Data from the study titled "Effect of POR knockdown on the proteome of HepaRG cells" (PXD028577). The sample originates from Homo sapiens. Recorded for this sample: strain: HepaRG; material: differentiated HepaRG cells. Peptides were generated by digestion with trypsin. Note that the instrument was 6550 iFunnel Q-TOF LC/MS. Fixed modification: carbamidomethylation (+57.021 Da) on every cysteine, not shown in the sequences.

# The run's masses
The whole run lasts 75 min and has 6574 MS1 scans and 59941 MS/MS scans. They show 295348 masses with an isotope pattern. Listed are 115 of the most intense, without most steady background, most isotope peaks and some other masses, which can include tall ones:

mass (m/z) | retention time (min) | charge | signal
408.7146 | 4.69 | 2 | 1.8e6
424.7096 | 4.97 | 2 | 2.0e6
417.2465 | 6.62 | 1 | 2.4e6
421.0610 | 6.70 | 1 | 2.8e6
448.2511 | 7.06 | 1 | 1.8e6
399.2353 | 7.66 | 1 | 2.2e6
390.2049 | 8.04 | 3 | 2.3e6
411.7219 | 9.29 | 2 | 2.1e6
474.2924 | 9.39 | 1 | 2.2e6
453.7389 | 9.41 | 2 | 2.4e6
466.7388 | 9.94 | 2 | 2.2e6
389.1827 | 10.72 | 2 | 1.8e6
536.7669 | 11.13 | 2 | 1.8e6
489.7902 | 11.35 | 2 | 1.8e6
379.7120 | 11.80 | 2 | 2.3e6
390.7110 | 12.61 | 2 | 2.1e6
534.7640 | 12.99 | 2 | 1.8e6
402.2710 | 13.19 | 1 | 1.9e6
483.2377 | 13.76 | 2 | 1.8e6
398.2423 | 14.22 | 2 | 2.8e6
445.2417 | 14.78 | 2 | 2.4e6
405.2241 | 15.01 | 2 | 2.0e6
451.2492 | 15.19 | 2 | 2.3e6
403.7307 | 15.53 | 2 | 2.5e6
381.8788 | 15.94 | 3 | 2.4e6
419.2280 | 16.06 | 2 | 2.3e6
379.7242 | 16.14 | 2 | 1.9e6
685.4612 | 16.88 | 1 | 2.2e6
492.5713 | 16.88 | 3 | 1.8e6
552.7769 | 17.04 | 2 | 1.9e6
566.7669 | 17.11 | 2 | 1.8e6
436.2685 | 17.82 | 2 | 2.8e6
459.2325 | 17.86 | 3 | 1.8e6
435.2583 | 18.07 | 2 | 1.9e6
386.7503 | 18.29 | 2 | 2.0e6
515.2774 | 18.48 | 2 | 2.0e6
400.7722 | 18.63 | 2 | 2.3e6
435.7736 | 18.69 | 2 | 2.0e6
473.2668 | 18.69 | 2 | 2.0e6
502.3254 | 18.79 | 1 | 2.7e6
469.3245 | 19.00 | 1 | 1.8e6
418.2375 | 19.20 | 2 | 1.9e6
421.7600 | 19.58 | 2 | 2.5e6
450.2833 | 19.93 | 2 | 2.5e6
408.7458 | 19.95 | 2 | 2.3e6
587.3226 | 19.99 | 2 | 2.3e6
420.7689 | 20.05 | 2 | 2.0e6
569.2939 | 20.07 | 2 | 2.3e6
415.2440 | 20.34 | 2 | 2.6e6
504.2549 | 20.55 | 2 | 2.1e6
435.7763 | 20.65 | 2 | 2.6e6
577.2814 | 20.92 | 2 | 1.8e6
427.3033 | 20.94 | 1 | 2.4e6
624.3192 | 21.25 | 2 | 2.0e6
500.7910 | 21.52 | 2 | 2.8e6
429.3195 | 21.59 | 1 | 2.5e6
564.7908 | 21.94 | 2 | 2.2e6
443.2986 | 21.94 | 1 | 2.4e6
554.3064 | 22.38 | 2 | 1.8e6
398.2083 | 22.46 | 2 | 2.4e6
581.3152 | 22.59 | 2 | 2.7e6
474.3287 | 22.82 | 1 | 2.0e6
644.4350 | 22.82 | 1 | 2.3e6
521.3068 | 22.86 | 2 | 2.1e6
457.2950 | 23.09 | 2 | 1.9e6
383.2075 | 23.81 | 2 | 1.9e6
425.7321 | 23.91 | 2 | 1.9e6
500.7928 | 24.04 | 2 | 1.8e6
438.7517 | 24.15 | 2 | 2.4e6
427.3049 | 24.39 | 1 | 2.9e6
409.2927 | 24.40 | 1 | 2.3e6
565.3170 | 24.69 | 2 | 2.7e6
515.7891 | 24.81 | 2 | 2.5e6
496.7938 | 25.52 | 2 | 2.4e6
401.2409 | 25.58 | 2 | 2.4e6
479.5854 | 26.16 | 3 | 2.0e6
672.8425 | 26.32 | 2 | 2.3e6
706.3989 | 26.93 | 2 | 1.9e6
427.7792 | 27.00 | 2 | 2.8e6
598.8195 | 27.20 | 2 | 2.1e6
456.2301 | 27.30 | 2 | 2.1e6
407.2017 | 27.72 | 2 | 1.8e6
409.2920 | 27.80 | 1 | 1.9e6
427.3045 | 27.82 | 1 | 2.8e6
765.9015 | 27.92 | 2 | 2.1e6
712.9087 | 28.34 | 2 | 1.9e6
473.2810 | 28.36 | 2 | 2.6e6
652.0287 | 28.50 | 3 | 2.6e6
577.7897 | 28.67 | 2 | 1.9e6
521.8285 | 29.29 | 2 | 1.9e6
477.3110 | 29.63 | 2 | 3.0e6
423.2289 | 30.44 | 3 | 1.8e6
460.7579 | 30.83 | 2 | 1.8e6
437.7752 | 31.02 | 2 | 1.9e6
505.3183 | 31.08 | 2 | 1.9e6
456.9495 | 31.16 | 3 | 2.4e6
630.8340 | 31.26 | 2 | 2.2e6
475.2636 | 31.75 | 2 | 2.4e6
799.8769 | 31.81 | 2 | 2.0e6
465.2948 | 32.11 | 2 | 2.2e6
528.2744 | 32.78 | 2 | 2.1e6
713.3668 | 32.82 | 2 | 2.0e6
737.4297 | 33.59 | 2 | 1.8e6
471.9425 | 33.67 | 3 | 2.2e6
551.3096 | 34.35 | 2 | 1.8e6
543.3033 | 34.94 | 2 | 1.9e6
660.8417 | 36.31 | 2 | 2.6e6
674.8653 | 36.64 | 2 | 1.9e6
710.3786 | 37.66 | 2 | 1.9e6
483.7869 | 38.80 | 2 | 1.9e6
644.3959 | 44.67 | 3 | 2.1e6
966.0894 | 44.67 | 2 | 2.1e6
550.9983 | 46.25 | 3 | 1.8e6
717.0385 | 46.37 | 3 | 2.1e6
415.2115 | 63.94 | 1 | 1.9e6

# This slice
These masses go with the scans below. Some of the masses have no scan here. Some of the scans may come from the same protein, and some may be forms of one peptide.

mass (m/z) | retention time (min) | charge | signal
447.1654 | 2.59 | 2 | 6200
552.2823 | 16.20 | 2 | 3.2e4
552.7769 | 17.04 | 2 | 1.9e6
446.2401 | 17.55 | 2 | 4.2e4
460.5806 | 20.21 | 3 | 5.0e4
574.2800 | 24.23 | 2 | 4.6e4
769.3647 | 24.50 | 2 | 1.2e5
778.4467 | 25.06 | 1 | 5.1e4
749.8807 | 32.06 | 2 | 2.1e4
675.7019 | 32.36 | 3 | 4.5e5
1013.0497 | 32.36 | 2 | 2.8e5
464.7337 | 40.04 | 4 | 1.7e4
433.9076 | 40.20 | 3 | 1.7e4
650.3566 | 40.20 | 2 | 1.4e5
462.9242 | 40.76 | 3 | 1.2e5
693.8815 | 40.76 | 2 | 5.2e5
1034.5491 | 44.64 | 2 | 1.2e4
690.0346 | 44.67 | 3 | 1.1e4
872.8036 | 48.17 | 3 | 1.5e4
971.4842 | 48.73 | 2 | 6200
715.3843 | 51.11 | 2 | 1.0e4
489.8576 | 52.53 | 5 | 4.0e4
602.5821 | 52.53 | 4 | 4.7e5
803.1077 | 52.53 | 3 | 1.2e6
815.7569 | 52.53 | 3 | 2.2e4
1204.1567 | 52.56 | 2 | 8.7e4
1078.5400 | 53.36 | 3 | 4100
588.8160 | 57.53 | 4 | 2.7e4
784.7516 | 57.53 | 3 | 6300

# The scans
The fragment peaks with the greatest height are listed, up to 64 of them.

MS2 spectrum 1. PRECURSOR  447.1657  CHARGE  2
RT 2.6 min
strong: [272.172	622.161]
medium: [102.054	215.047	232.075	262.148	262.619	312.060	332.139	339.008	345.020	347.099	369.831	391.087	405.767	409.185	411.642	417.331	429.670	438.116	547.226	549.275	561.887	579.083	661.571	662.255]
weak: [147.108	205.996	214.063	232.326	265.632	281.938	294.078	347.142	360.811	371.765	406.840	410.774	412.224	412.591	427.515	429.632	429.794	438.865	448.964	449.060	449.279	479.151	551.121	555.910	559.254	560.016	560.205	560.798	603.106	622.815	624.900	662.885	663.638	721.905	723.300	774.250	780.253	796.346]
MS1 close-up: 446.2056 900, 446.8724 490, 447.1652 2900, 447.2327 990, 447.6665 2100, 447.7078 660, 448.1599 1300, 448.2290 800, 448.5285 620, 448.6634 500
Fragment ions:
- 272.172: y2+ +PR
- 547.226: y4+ +CD
- 662.255: y5+ +D
- 411.642: y6++ +C
- 232.075: b2+ +AC
- 347.099: b3+ +D
- 622.161: b5+ +CD
- 214.063: b2-H2O+
- 551.121: int(CDCD)
ID: ACDCDPR
Confidence: highly likely, 90%

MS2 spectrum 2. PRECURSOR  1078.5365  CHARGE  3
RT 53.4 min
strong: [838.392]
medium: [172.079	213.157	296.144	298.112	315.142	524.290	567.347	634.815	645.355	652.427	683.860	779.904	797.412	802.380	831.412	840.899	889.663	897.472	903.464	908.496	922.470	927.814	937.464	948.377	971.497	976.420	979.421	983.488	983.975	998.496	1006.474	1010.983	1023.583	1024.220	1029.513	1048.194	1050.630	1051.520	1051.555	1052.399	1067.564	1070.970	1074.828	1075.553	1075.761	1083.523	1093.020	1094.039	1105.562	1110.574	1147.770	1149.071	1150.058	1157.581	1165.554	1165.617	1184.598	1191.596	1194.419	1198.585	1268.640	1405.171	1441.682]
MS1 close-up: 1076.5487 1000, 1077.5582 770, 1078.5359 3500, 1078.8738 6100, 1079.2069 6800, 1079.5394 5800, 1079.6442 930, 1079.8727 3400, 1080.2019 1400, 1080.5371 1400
Fragment ions:
- 524.290: y4+
- 838.392: y7+ +PCG
- 937.464: y8+ +V
- 1165.554: y10+ +DL
- 1441.682: y12+ +FE
- 983.488: y16++
- 1110.574: b11+
- 1268.640: b13+ +SA
- 634.815: b13++
- 1149.071: b21++
- 1198.585: b22++ +V
- 1405.171: b26++
- 1083.523: b20-H2O++
ID: YPHMVVGALAASAPIWQFEDLVPCGVFMK
Confidence: highly likely, 90%

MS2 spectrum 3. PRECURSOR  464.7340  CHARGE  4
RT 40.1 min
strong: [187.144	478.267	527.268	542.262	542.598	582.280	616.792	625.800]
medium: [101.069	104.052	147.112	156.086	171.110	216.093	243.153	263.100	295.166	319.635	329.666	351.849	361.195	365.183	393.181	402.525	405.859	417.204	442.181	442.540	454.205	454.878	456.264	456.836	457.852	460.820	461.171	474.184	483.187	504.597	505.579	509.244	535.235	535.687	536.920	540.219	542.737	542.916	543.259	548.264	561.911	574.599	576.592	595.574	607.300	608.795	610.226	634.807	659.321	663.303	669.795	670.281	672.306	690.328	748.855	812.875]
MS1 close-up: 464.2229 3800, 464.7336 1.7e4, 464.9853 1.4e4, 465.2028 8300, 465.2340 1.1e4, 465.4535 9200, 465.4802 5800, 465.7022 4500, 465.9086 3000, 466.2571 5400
Fragment ions: no ion series assigned
ID: no reliable match

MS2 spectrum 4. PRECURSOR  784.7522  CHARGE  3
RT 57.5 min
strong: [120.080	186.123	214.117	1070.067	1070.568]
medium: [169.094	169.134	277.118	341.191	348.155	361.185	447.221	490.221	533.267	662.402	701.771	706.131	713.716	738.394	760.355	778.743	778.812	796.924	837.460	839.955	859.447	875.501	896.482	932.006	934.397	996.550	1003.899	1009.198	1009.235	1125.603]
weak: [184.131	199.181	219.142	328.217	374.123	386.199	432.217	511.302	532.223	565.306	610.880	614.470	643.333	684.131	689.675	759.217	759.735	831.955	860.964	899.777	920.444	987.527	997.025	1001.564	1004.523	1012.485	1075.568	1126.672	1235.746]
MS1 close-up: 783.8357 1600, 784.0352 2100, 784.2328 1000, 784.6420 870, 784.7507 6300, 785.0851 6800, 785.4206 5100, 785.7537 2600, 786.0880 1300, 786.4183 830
Fragment ions:
- 341.191: y3+ +HGK
- 839.955: y15++
- 896.482: y16++ +L
- 932.006: y17++ +A
- 996.550: y18++ +E
- 1070.067: y19++ +F
- 214.117: b2+ +NV
- 361.185: b3+ +F
- 490.221: b4+ +E
- 987.527: y18-H2O++
- 860.964: b16-H2O++
- 186.123: a2+
- 778.743: precursor-H2O+++
- 277.118: int(FE)
- 348.155: int(FEA)
- 447.221: int(VFEA)
- 120.080: imm. F
- 1070.568: y19++ isotope
ID: NVFEALSELIILTASHCLHGK
Confidence: highly likely, 90%

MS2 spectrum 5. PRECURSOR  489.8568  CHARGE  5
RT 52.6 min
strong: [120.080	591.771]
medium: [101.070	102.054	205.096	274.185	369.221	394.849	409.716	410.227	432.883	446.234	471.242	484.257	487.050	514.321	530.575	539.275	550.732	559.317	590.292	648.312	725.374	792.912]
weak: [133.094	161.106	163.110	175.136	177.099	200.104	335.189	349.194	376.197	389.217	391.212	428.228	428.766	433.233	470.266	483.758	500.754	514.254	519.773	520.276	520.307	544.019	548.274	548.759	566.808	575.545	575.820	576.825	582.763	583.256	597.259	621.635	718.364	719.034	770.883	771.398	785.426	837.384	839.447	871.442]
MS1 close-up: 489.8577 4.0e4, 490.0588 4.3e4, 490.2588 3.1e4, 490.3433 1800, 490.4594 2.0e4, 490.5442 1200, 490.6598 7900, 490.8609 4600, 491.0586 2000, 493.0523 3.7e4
Fragment ions:
- 274.185: y2+ +VR
- 389.217: y3+ +D
- 446.234: y4+ +G
- 559.317: y5+ +L
- 591.771: y11++
- 648.312: y12++ +I
- 205.096: b2+ +FG
- 725.374: b7+
- 483.758: b9++ +IQ
- 575.820: b11++ +AL
- 428.228: y4-H2O+
- 335.189: y6-H2O++
- 582.763: y11-H2O++
- 583.256: y11-NH3++
- 566.808: b11-H2O++
- 871.442: b17-NH3++
- 177.099: a2+
- 200.104: int(AQ)
- 101.070: imm. Q
- 120.080: imm. F
ID: FGAQLAHIQALISGIEAQLGDVR with a potassium ion in place of a proton (+37.956 Da) (unlocalised)
Confidence: about even, 40%

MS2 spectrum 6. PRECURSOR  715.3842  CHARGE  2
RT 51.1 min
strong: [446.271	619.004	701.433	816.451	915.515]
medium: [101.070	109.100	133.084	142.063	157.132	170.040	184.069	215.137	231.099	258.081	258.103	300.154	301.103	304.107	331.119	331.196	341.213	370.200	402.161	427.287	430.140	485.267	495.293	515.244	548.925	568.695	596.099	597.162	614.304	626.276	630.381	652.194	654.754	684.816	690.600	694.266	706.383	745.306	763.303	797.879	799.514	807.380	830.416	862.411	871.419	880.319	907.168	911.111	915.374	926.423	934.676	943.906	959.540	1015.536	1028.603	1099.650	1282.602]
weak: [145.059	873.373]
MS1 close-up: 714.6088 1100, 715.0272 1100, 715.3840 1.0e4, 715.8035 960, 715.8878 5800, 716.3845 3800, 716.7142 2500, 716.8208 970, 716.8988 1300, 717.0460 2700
Fragment ions:
- 446.271: y4+
- 630.381: y6+ +AL
- 701.433: y7+ +A
- 816.451: y8+ +D
- 915.515: y9+ +V
- 1028.603: y10+ +I
- 1099.650: y11+ +A
- 145.059: b1+ +[Carbamyl]-T
- 331.119: b3+ +GE
- 402.161: b4+ +A
- 515.244: b5+ +I
- 614.304: b6+ +V
- 871.419: b9+ +DAA
- 184.069: b2-H2O+
- 706.383: precursor-H2O++
ID: [Carbamyl]-TGEAIVDAALSALR
Confidence: highly likely, 90%

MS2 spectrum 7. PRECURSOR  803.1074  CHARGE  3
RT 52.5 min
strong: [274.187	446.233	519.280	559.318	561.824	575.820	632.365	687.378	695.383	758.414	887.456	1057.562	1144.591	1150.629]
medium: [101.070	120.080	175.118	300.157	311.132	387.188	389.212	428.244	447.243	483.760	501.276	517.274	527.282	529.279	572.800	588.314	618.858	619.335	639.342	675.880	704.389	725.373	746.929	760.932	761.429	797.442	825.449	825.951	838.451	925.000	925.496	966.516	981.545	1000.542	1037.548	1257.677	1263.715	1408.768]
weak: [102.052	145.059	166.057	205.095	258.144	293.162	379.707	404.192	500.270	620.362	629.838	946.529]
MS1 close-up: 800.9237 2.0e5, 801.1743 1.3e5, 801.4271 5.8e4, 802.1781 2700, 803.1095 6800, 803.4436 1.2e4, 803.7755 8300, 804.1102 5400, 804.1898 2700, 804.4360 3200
Fragment ions:
- 175.118: y1+ +R
- 274.187: y2+ +V
- 389.212: y3+ +D
- 446.233: y4+ +G
- 559.318: y5+ +L
- 687.378: y6+ +Q
- 758.414: y7+ +A
- 379.707: y7++
- 887.456: y8+ +E
- 1000.542: y9+ +I
- 1057.562: y10+ +G
- 529.279: y10++
- 1144.591: y11+ +S
- 572.800: y11++
- 1257.677: y12+ +I
- 205.095: b2+ +FG
- 404.192: b4+ +AQ
- 517.274: b5+ +L
- 588.314: b6+ +A
- 725.373: b7+ +H
- 838.451: b8+ +I
- 966.516: b9+ +Q
- 483.760: b9++
- 1037.548: b10+ +A
- 519.280: b10++
- 1150.629: b11+ +L
- 575.820: b11++
- 1263.715: b12+ +I
- 632.365: b12++
- 675.880: b13++ +S
- 704.389: b14++ +G
- 760.932: b15++ +I
- 825.449: b16++ +E
- 925.000: b18++ +AQ
- 981.545: b19++ +L
- 695.383: b14-H2O++
- 145.059: int(SG)
- 258.144: int(ISG)
- 300.157: int(GIE)
- 387.188: int(SGIE)
- 101.070: imm. Q
- 120.080: imm. F
- 761.429: b15++ isotope
- 925.496: b18++ isotope
ID: FGAQLAHIQALISGIEAQLGDVR
Confidence: almost certain, 99%

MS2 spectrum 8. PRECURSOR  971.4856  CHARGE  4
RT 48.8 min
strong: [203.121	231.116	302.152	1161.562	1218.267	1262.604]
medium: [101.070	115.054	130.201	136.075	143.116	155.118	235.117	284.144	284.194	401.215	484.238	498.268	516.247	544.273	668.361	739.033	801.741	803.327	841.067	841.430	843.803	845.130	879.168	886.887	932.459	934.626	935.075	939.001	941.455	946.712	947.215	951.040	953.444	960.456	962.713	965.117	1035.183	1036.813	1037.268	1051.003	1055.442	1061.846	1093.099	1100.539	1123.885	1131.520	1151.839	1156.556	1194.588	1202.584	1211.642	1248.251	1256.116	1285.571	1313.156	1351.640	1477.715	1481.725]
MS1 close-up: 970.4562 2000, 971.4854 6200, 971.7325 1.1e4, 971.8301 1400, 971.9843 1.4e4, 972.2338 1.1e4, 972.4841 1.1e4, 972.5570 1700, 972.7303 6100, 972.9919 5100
Fragment ions:
- 484.238: y4+
- 668.361: y6+ +AI
- 1061.846: y30+++
- 1161.562: y33+++ +DAL
- 1194.588: y34+++ +V
- 1218.267: y35+++ +A
- 946.712: y36++++ +M
- 231.116: b2+ +VM
- 302.152: b3+ +A
- 401.215: b4+ +V
- 516.247: b5+ +D
- 1156.556: b23++
- 1256.116: b25++ +AQ
- 284.144: b3-H2O+
- 203.121: a2+
- 101.070: imm. Q
- 136.075: imm. Y
ID: VMAVDALASSHPLSTPASEINTPAQISELFDAISYSK, carrying a sodium ion in place of a proton (+21.982 Da) at an undetermined site
Confidence: about even, 40%

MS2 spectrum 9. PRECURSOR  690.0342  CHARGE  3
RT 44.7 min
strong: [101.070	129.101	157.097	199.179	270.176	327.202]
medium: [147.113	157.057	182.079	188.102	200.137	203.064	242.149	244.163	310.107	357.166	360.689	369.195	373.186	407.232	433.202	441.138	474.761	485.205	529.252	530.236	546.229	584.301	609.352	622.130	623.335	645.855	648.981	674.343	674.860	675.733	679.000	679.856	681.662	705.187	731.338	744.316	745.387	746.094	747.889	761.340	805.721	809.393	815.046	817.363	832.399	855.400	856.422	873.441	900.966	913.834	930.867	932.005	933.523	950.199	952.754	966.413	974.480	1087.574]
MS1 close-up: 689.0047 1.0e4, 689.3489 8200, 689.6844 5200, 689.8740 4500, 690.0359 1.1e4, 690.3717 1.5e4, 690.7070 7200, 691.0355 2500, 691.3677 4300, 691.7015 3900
Fragment ions:
- 433.202: y3+ +EER
- 674.343: y5+ +QL
- 745.387: y6+ +A
- 873.441: y7+ +Q
- 974.480: y8+ +T
- 1087.574: y9+ +L
- 157.097: b1+ +[Carbamyl]-I
- 270.176: b2+ +I
- 327.202: b3+ +G
- 529.252: y4-NH3+
- 856.422: y7-NH3+
- 129.101: a1+
- 242.149: int(IGA)
- 101.070: imm. Q
ID: [Carbamyl]-IIGAVDQIQLTQAQLEER
Confidence: highly likely, 90%

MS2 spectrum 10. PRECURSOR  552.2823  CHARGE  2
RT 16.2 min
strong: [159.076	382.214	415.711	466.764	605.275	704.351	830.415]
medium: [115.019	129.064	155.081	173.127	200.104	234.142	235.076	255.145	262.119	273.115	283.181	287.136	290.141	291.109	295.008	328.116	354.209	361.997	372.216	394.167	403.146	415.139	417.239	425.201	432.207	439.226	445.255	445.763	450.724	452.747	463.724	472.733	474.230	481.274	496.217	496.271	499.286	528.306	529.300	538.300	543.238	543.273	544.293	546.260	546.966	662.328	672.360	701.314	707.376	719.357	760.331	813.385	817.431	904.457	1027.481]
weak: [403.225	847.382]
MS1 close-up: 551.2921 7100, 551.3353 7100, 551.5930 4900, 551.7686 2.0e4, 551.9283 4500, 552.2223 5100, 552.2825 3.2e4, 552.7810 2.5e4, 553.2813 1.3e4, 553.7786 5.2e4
Fragment ions:
- 605.275: y5+
- 704.351: y6+ +V
- 817.431: y7+ +I
- 904.457: y8+ +S
- 129.064: b2+ +AG
- 200.104: b3+ +A
- 287.136: b4+ +S
- 499.286: b6+ +IV
- 382.214: b5-H2O+
- 481.274: b6-H2O+
- 538.300: b7-H2O+
- 543.273: precursor-H2O++
ID: AGASIVGVNCR
Confidence: almost certain, 99%
Likely also present: SANPAMQLDR, charge 2, m/z 551.77; its peaks: b2+ 159.076, y3+ 403.225, y5+ 662.328, b8+ 813.385, y7+ 830.415

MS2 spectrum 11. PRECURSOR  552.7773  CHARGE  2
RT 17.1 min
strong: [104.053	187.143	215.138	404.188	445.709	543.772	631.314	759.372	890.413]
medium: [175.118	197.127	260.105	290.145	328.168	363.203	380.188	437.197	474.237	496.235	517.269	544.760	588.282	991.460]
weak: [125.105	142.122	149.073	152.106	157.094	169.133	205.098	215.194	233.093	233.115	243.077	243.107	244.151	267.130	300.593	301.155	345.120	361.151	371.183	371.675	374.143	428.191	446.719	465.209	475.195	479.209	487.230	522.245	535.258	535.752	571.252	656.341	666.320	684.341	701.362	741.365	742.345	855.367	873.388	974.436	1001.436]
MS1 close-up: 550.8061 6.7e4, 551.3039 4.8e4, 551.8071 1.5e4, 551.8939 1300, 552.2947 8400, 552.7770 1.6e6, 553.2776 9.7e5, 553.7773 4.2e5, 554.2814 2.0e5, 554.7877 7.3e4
Fragment ions:
- 175.118: y1+ +R
- 290.145: y2+ +D
- 404.188: y3+ +N
- 517.269: y4+ +L
- 631.314: y5+ +N
- 759.372: y6+ +Q
- 380.188: y6++
- 890.413: y7+ +M
- 445.709: y7++
- 991.460: y8+ +T
- 496.235: y8++
- 215.138: b2+ +LT
- 474.237: b4+ +MQ
- 588.282: b5+ +N
- 701.362: b6+ +L
- 741.365: y6-H2O+
- 742.345: y6-NH3+
- 371.183: y6-H2O++
- 371.675: y6-NH3++
- 873.388: y7-NH3+
- 437.197: y7-NH3++
- 974.436: y8-NH3+
- 487.230: y8-H2O++
- 197.127: b2-H2O+
- 328.168: b3-H2O+
- 571.252: b5-NH3+
- 684.341: b6-NH3+
- 187.143: a2+
- 543.772: precursor-H2O++
- 233.093: int(TM)
- 243.107: int(QN)
- 260.105: int(MQ)
- 361.151: int(TMQ)
- 475.195: int(TMQN)
- 104.053: imm. M
ID: LTMQNLNDR
Confidence: more likely than not, 65%
Could also be: ITMQNLNDR [less likely, 30%]
I/L variants: identical fragment masses.

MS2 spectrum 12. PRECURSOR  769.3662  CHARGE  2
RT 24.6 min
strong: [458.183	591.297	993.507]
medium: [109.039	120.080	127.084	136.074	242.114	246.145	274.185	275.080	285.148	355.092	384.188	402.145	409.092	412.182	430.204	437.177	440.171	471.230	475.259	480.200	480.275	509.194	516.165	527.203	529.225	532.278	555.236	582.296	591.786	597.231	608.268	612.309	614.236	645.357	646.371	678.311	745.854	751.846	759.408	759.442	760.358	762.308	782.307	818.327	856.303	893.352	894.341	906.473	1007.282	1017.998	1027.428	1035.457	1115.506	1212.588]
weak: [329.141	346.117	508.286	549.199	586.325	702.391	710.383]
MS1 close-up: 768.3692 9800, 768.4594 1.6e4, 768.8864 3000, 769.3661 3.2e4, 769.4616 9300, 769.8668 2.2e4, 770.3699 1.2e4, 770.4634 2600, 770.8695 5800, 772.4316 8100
Fragment ions:
- 274.185: y2+ +VR
- 475.259: y5+ +GGS
- 532.278: y6+ +G
- 645.357: y7+ +L
- 702.391: y8+ +G
- 759.408: y9+ +G
- 906.473: y10+ +F
- 993.507: y11+ +S
- 591.297: y13++ +TS
- 458.183: b5+
- 893.352: b10+
- 582.296: y13-H2O++
- 440.171: b5-H2O+
- 527.203: b6-H2O+
- 614.236: b7-H2O+
- 818.327: b9-H2O+
- 760.358: precursor-H2O++
- 120.080: imm. F
ID: [Gln->pyro-Glu]-QSSATSSFGGLGGGSVR
Confidence: almost certain, 99%

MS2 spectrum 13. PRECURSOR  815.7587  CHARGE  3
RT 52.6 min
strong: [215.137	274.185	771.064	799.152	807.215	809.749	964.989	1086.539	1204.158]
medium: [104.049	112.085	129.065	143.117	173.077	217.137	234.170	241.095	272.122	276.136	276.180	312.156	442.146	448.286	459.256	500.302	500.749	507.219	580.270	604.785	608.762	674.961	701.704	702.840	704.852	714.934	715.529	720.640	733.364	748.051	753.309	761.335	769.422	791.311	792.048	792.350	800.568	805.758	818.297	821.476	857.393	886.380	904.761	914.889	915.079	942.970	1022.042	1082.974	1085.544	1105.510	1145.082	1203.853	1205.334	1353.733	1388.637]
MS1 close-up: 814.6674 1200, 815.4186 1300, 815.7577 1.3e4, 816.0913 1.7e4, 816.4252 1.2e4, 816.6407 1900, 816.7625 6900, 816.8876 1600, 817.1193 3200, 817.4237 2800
Fragment ions: no ion series assigned
ID: unknown

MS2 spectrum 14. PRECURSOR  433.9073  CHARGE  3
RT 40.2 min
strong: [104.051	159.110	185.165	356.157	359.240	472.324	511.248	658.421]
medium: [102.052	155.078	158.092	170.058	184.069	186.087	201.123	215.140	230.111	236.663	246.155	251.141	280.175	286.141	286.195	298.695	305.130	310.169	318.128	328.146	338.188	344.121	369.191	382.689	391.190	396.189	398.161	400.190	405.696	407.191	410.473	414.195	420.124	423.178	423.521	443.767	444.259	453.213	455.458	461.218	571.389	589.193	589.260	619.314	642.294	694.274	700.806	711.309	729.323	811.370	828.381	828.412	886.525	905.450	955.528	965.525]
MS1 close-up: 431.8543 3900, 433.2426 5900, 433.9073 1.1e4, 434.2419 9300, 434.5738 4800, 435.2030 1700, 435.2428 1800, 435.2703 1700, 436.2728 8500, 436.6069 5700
Fragment ions:
- 246.155: y2+ +AR
- 359.240: y3+ +L
- 472.324: y4+ +L
- 236.663: y4++
- 571.389: y5+ +V
- 286.195: y5++
- 658.421: y6+ +S
- 886.525: y8+ +PM
- 443.767: y8++
- 186.087: b2+ +NA
- 414.195: b4+ +LD
- 511.248: b5+ +P
- 642.294: b6+ +M
- 729.323: b7+ +S
- 828.381: b8+ +V
- 396.189: b4-H2O+
- 711.309: b7-H2O+
- 811.370: b8-NH3+
- 158.092: a2+
- 104.051: imm. M
ID: NALDPMSVLLAR
Confidence: almost certain, 99%

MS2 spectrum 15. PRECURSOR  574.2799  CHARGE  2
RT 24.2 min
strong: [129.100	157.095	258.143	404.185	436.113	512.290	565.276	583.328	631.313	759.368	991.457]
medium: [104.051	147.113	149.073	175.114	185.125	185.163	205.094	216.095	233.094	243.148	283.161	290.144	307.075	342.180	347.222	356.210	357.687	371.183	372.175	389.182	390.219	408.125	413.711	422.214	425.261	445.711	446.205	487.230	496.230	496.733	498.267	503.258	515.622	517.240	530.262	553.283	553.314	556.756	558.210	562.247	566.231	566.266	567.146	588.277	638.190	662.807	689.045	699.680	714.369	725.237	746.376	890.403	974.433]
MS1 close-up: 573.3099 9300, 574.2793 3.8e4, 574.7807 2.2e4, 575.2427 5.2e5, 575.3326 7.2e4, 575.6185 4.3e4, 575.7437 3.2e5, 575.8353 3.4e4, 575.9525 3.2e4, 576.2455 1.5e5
Fragment ions:
- 175.114: y1+ +R
- 290.144: y2+ +D
- 404.185: y3+ +N
- 631.313: y5+ +NL
- 759.368: y6+ +Q
- 890.403: y7+ +M
- 445.711: y7++
- 991.457: y8+ +T
- 496.230: y8++
- 157.095: b1+ +[Carbamyl]-L
- 258.143: b2+ +T
- 389.182: b3+ +M
- 517.240: b4+ +Q
- 371.183: y6-H2O++
- 974.433: y8-NH3+
- 487.230: y8-H2O++
- 129.100: a1+
- 565.276: precursor-H2O++
- 104.051: imm. M
ID: [Carbamyl]-LTMQNLNDR
Confidence: more likely than not, 80%
Could also be: [Carbamyl]-ITMQNLNDR [less likely, 10%]
I/L variants: identical fragment masses.

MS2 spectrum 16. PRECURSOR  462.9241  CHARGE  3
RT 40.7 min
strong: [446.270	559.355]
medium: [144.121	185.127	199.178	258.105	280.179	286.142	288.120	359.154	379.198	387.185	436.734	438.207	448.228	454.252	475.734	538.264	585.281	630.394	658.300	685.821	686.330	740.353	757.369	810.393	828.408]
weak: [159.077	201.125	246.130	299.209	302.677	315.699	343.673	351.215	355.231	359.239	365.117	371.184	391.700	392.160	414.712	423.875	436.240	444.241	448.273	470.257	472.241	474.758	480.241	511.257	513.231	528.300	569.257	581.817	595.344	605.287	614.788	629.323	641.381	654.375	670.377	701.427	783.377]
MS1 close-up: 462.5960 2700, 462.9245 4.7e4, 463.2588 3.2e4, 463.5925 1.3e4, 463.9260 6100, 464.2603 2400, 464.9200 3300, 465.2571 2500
Relative to scan 6, the neutral mass is about 43.00 Da lighter. Recurring here: that scan's y4+, y6+ and y7+. Moved by the same mass: scan 6's b3+ to 288.120, b4+ to 359.154, b5+ to 472.241, b9+ to 828.408.
Fragment ions:
- 359.239: y3+ +ALR
- 446.270: y4+ +S
- 559.355: y5+ +L
- 280.179: y5++
- 630.394: y6+ +A
- 315.699: y6++
- 701.427: y7+ +A
- 351.215: y7++
- 159.077: b2+ +TG
- 288.120: b3+ +E
- 359.154: b4+ +A
- 472.241: b5+ +I
- 686.330: b7+ +VD
- 757.369: b8+ +A
- 828.408: b9+ +A
- 810.393: b9-H2O+
- 444.241: a5+
- 185.127: int(AI)
ID: TGEAIVDAALSALR
Confidence: almost certain, 99%

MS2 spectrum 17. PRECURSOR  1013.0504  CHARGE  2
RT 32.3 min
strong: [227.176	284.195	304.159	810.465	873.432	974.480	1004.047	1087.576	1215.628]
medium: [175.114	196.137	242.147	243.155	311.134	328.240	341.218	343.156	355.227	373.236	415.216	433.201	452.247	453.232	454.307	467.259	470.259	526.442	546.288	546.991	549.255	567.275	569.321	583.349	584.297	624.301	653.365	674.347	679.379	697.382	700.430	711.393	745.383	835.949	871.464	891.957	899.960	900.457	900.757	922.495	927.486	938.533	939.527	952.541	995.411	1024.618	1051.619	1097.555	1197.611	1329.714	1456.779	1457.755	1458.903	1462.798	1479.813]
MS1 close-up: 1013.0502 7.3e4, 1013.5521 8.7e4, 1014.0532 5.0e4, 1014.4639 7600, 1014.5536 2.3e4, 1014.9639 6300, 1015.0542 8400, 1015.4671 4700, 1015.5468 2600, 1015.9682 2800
Against scan 9, the neutral mass is about 42.99 Da lighter. Shared peaks include scan 9's y3+, y5+, y6+, y7+, y8+ and y9+. Moved by the same mass: that scan's b2+ to 227.176.
Fragment ions:
- 304.159: y2+ +ER
- 433.201: y3+ +E
- 546.288: y4+ +L
- 674.347: y5+ +Q
- 745.383: y6+ +A
- 873.432: y7+ +Q
- 974.480: y8+ +T
- 1087.576: y9+ +L
- 1215.628: y10+ +Q
- 1456.779: y12+ +QI
- 835.949: y14++ +VD
- 871.464: y15++ +A
- 899.960: y16++ +G
- 227.176: b2+ +II
- 284.195: b3+ +G
- 355.227: b4+ +A
- 454.307: b5+ +V
- 569.321: b6+ +D
- 697.382: b7+ +Q
- 810.465: b8+ +I
- 938.533: b9+ +Q
- 1051.619: b10+ +L
- 1479.813: b14+
- 1197.611: y10-H2O+
- 679.379: b7-H2O+
- 1462.798: b14-NH3+
- 1004.047: precursor-H2O++
- 242.147: int(QI)
- 341.218: int(IGAV)
ID: IIGAVDQIQLTQAQLEER
Confidence: almost certain, 99%

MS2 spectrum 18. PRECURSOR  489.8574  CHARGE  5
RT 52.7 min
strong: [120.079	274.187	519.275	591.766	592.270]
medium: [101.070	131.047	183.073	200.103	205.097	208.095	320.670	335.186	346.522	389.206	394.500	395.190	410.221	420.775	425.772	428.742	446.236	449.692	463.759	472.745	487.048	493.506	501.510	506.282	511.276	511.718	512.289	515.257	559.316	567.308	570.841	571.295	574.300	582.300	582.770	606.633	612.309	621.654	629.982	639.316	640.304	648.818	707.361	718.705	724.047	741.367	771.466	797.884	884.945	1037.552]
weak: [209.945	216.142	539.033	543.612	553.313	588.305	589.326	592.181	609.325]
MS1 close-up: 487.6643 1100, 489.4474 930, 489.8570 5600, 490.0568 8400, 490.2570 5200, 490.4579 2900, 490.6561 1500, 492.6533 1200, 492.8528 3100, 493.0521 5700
Fragment ions:
- 274.187: y2+ +VR
- 446.236: y4+ +GD
- 559.316: y5+ +L
- 591.766: y11++
- 724.047: y20+++
- 205.097: b2+ +FG
- 588.305: b6+
- 1037.552: b10+
- 519.275: b10++
- 335.186: y6-H2O++
- 582.770: y11-H2O++
- 639.316: y12-H2O++
- 571.295: b6-NH3+
- 707.361: b7-H2O+
- 567.308: b11-NH3++
- 101.070: imm. Q
- 120.079: imm. F
ID: FGAQLAHIQALISGIEAQLGDVR, carrying a calcium ion in place of two protons (+37.947 Da) at an undetermined site
Confidence: about even, 40%

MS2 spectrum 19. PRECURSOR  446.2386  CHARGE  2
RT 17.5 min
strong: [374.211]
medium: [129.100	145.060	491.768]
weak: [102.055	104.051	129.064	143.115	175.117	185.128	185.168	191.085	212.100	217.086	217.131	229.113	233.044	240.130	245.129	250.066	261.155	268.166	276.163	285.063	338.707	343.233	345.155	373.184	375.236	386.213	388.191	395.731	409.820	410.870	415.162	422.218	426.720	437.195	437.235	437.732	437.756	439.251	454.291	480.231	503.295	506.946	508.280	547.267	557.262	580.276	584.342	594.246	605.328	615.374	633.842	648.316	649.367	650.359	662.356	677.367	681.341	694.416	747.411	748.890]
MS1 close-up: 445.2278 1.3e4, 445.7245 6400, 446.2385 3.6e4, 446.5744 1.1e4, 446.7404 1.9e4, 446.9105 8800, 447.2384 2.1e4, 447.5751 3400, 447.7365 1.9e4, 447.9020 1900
Fragment ions:
- 175.117: y1+ +R
- 276.163: y2+ +T
- 375.236: y3+ +V
- 503.295: y4+ +Q
- 650.359: y5+ +F
- 747.411: y6+ +P
- 374.211: y6++
- 145.060: b2+ +GS
- 437.235: precursor-H2O++
- 437.732: precursor-NH3++
- 217.131: int(PF-CO)
- 245.129: int(PF)
- 373.184: int(PFQ)
ID: GSPFQVTR
Confidence: almost certain, 99%

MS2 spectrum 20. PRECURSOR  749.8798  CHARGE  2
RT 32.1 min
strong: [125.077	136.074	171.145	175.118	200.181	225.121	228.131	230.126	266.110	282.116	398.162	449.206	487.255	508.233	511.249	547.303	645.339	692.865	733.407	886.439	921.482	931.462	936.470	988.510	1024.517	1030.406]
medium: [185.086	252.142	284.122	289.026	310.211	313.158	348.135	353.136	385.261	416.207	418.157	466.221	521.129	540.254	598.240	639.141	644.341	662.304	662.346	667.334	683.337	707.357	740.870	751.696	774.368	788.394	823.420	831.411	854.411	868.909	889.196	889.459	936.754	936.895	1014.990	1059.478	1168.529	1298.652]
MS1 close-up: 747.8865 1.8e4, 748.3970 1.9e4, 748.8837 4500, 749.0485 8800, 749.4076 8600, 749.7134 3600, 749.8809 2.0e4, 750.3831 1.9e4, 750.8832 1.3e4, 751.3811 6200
Fragment ions:
- 175.118: y1+ +R
- 645.339: y5+
- 774.368: y6+ +E
- 988.510: y8+ +TL
- 284.122: b3+ +DPA
- 398.162: b4+ +N
- 511.249: b5+ +I
- 854.411: b8+ +TLE
- 266.110: b3-H2O+
- 707.357: b7-H2O+
- 740.870: precursor-H2O++
ID: DPANITLEPMEIR
Confidence: almost certain, 99%

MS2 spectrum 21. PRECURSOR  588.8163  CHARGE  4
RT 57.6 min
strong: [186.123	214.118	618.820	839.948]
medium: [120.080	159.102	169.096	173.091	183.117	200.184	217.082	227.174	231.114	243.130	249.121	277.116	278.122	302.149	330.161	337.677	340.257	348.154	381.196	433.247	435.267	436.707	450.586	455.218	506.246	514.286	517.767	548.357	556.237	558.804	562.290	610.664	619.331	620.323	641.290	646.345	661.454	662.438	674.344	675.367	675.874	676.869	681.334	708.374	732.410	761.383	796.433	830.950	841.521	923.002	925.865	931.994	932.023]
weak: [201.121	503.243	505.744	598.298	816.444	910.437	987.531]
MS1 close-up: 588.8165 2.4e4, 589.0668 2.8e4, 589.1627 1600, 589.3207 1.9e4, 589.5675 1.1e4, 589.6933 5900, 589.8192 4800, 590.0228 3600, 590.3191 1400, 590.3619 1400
Same neutral mass as scan 4, at another charge and at about the same time. The peaks in common include that scan's b2+, y15++ and y17++.
Fragment ions:
- 455.218: y8++
- 505.744: y9++ +T
- 562.290: y10++ +L
- 618.820: y11++ +I
- 675.367: y12++ +I
- 450.586: y12+++
- 796.433: y14++ +EL
- 839.948: y15++ +S
- 932.023: y17++ +AL
- 214.118: b2+ +NV
- 674.344: b6+
- 761.383: b7+ +S
- 830.950: y15-H2O++
- 923.002: y17-H2O++
- 987.531: y18-H2O++
- 186.123: a2+
- 340.257: int(LII)
- 348.154: int(FEA)
- 120.080: imm. F
ID: NVFEALSELIILTASHCLHGK
Confidence: highly likely, 90%

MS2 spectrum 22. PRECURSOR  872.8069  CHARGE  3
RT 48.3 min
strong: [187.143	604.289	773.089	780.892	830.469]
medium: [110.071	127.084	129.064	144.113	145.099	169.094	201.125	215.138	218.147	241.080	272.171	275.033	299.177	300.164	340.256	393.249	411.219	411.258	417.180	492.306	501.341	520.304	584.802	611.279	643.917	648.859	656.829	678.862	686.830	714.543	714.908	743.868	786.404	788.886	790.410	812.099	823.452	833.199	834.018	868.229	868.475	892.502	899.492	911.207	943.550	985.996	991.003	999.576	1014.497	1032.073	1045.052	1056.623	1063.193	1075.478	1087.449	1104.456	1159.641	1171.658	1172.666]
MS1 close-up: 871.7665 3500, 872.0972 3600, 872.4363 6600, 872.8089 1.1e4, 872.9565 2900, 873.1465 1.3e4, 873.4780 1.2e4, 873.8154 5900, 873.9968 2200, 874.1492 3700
Fragment ions: no ion series assigned
ID: no confident match

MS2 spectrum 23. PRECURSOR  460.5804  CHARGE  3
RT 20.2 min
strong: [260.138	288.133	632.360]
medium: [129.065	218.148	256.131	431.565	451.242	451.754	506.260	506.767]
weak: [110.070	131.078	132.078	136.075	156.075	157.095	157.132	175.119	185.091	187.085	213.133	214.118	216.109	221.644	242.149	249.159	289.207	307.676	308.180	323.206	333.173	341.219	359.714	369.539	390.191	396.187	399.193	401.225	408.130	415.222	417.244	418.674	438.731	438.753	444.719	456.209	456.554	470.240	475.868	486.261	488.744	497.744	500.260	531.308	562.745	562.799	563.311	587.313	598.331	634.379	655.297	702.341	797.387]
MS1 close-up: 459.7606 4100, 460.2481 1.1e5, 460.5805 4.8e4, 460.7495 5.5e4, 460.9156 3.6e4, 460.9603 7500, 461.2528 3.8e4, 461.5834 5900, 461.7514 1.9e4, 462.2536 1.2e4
Fragment ions:
- 175.119: y1+ +R
- 213.133: y3++ +HI
- 797.387: y6+ +ENE
- 399.193: y6++
- 506.260: y8++ +TI
- 562.799: y9++ +L
- 598.331: y10++ +A
- 431.565: y11+++ +P
- 185.091: b2+ +SP
- 256.131: b3+ +A
- 390.191: y6-H2O++
- 497.744: y8-NH3++
- 157.095: a2+
- 110.070: imm. H
- 506.767: y8++ isotope
ID: SPALTIENEHIR
Confidence: about even, 50%

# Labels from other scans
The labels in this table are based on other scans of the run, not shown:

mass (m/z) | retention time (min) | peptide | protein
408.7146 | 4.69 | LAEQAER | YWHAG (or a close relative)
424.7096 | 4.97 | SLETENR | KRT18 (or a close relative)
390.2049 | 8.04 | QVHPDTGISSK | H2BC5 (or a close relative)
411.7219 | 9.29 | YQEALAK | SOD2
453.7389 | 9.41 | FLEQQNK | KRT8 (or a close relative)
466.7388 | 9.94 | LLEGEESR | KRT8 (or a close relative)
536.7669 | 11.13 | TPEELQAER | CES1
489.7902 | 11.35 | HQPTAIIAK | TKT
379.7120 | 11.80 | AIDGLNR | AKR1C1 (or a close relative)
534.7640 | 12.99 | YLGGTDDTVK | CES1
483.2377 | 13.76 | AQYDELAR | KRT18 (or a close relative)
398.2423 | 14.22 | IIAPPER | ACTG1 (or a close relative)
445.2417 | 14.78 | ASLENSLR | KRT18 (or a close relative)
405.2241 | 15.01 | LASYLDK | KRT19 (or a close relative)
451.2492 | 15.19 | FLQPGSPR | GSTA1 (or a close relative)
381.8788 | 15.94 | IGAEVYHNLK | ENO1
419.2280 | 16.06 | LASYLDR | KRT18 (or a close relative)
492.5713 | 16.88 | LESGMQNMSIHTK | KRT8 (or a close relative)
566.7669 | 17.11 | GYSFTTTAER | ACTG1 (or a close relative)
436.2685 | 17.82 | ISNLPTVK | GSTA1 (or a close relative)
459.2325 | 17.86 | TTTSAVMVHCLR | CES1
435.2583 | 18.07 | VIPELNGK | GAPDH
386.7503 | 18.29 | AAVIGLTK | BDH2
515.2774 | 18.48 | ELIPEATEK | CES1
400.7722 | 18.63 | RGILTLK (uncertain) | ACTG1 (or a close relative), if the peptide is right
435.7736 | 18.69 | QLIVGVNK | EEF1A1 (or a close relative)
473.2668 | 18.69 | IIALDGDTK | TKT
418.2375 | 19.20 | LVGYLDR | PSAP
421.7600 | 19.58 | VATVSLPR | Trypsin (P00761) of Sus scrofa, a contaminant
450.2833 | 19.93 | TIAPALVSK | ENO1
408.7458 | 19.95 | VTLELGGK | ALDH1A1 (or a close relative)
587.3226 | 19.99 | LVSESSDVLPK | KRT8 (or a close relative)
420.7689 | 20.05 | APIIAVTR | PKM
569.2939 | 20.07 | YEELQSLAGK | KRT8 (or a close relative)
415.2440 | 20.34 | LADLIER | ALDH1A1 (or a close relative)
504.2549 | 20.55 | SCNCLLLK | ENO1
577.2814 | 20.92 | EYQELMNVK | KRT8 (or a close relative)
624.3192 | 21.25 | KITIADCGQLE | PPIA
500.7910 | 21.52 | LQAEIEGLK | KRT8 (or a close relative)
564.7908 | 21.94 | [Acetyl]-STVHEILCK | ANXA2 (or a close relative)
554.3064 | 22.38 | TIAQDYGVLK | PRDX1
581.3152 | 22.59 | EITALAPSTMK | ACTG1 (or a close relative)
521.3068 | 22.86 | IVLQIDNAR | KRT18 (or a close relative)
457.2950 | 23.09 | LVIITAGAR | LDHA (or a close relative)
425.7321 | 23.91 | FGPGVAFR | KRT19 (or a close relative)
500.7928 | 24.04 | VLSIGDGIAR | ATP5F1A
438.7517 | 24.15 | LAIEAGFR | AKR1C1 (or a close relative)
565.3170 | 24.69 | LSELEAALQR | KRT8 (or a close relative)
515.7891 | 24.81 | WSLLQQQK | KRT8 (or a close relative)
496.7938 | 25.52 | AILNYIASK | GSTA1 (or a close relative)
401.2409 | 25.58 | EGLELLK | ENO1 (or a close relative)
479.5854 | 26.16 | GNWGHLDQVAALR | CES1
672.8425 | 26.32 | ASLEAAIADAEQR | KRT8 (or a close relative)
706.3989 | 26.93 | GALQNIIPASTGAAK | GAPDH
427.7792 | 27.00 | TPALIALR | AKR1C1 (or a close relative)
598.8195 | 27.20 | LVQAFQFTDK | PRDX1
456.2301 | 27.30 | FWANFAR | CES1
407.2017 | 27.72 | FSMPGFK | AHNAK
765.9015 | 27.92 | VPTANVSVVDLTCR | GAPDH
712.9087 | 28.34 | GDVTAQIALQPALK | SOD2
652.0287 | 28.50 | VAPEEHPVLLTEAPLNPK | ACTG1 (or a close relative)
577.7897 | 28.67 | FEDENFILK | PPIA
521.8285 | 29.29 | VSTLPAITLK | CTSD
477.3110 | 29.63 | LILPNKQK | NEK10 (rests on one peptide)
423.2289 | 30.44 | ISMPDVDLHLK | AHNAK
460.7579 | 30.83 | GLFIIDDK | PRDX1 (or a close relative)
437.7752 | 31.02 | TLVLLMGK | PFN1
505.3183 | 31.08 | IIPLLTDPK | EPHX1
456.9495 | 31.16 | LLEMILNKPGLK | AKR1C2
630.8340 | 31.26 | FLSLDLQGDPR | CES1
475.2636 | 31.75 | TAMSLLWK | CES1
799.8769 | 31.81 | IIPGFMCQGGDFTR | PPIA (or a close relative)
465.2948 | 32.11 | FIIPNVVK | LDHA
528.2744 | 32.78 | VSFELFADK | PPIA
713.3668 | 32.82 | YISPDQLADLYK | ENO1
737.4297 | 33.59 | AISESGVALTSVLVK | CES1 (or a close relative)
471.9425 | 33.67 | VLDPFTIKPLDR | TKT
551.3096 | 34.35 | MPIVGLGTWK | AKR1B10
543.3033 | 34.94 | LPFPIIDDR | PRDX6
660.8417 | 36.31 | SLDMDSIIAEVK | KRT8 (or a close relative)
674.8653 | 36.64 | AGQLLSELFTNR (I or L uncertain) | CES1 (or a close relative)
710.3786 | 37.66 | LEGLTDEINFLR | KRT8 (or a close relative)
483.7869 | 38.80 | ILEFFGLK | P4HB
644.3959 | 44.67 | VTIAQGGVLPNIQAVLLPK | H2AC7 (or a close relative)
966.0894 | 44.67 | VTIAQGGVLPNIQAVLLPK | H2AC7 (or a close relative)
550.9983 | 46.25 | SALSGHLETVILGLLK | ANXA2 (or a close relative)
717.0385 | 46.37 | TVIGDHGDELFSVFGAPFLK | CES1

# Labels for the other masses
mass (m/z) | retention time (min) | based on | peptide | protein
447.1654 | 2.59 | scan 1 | ACDCDPR | LAMB1
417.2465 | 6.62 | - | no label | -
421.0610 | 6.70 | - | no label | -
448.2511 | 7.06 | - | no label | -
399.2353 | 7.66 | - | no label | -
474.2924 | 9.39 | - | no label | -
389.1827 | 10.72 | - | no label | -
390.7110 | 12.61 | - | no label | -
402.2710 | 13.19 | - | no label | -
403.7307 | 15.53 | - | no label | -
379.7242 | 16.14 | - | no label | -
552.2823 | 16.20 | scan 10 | AGASIVGVNCR | BHMT2
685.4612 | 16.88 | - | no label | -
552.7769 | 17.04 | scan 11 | LTMQNLNDR (I or L uncertain) | KRT19 (or a close relative)
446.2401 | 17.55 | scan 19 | GSPFQVTR | DPP3
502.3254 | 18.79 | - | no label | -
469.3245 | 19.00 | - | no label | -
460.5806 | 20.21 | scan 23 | SPALTIENEHIR (uncertain) | MAN2B1, if the peptide is right
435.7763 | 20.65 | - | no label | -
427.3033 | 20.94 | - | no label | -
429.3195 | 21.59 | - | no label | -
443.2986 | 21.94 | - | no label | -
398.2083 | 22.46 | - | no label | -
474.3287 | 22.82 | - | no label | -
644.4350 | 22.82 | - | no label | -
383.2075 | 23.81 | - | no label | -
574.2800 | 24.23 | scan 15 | [Carbamyl]-LTMQNLNDR (I or L uncertain) | KRT19 (or a close relative)
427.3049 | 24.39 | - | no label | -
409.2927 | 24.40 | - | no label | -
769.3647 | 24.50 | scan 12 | [Gln->pyro-Glu]-QSSATSSFGGLGGGSVR | KRT19 (or a close relative)
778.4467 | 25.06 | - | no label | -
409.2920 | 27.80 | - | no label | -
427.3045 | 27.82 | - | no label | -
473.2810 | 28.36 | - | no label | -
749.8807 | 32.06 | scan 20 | DPANITLEPMEIR | MAN2B1
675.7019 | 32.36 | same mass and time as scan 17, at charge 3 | IIGAVDQIQLTQAQLEER | CAVIN1
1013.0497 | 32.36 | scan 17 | IIGAVDQIQLTQAQLEER | CAVIN1
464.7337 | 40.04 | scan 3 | no label | -
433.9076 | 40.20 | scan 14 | NALDPMSVLLAR | PRCP
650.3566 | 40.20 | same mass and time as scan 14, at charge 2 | NALDPMSVLLAR | PRCP
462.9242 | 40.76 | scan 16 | TGEAIVDAALSALR | PDIA6
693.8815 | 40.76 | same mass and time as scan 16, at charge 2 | TGEAIVDAALSALR | PDIA6
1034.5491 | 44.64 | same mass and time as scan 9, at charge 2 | [Carbamyl]-IIGAVDQIQLTQAQLEER | CAVIN1
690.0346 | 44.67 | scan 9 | [Carbamyl]-IIGAVDQIQLTQAQLEER | CAVIN1
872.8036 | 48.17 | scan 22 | no label | -
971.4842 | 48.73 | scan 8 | VMAVDALASSHPLSTPASEINTPAQISELFDAISYSK + a sodium ion in place of a proton (+21.982 Da) (site open) (only a guess) | ANPEP, if the peptide is right
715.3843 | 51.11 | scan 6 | [Carbamyl]-TGEAIVDAALSALR | PDIA6
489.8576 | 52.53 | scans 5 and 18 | FGAQLAHIQALISGIEAQLGDVR and a calcium ion in place of two protons (+37.947 Da), position not fixed by the fragments (only a guess) | KRT19 (or a close relative), if the peptide is right
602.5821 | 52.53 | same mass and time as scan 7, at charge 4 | FGAQLAHIQALISGIEAQLGDVR | KRT19 (or a close relative)
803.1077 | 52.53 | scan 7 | FGAQLAHIQALISGIEAQLGDVR | KRT19 (or a close relative)
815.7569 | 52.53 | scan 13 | no label | -
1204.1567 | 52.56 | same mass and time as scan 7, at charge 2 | FGAQLAHIQALISGIEAQLGDVR | KRT19 (or a close relative)
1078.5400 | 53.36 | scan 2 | YPHMVVGALAASAPIWQFEDLVPCGVFMK | PRCP
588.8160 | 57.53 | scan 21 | NVFEALSELIILTASHCLHGK | CYP51A1
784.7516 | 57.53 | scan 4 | NVFEALSELIILTASHCLHGK | CYP51A1
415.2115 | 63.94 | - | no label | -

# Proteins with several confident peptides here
- Scans 2 and 14: 2 peptides of Lysosomal Pro-X carboxypeptidase (PRCP, P42785). These scans cover residues 192-220 and 463-474 of its 496 residues.
- Scans 7, 11, 12 and 15: 3 peptides of Keratin, type I cytoskeletal 19 (KRT19, P08727). These scans cover residues 8-24, 82-90 and 331-353 of its 400 residues. 1 of the peptides could also come from a close relative. Scans 5 and 18 may belong here too.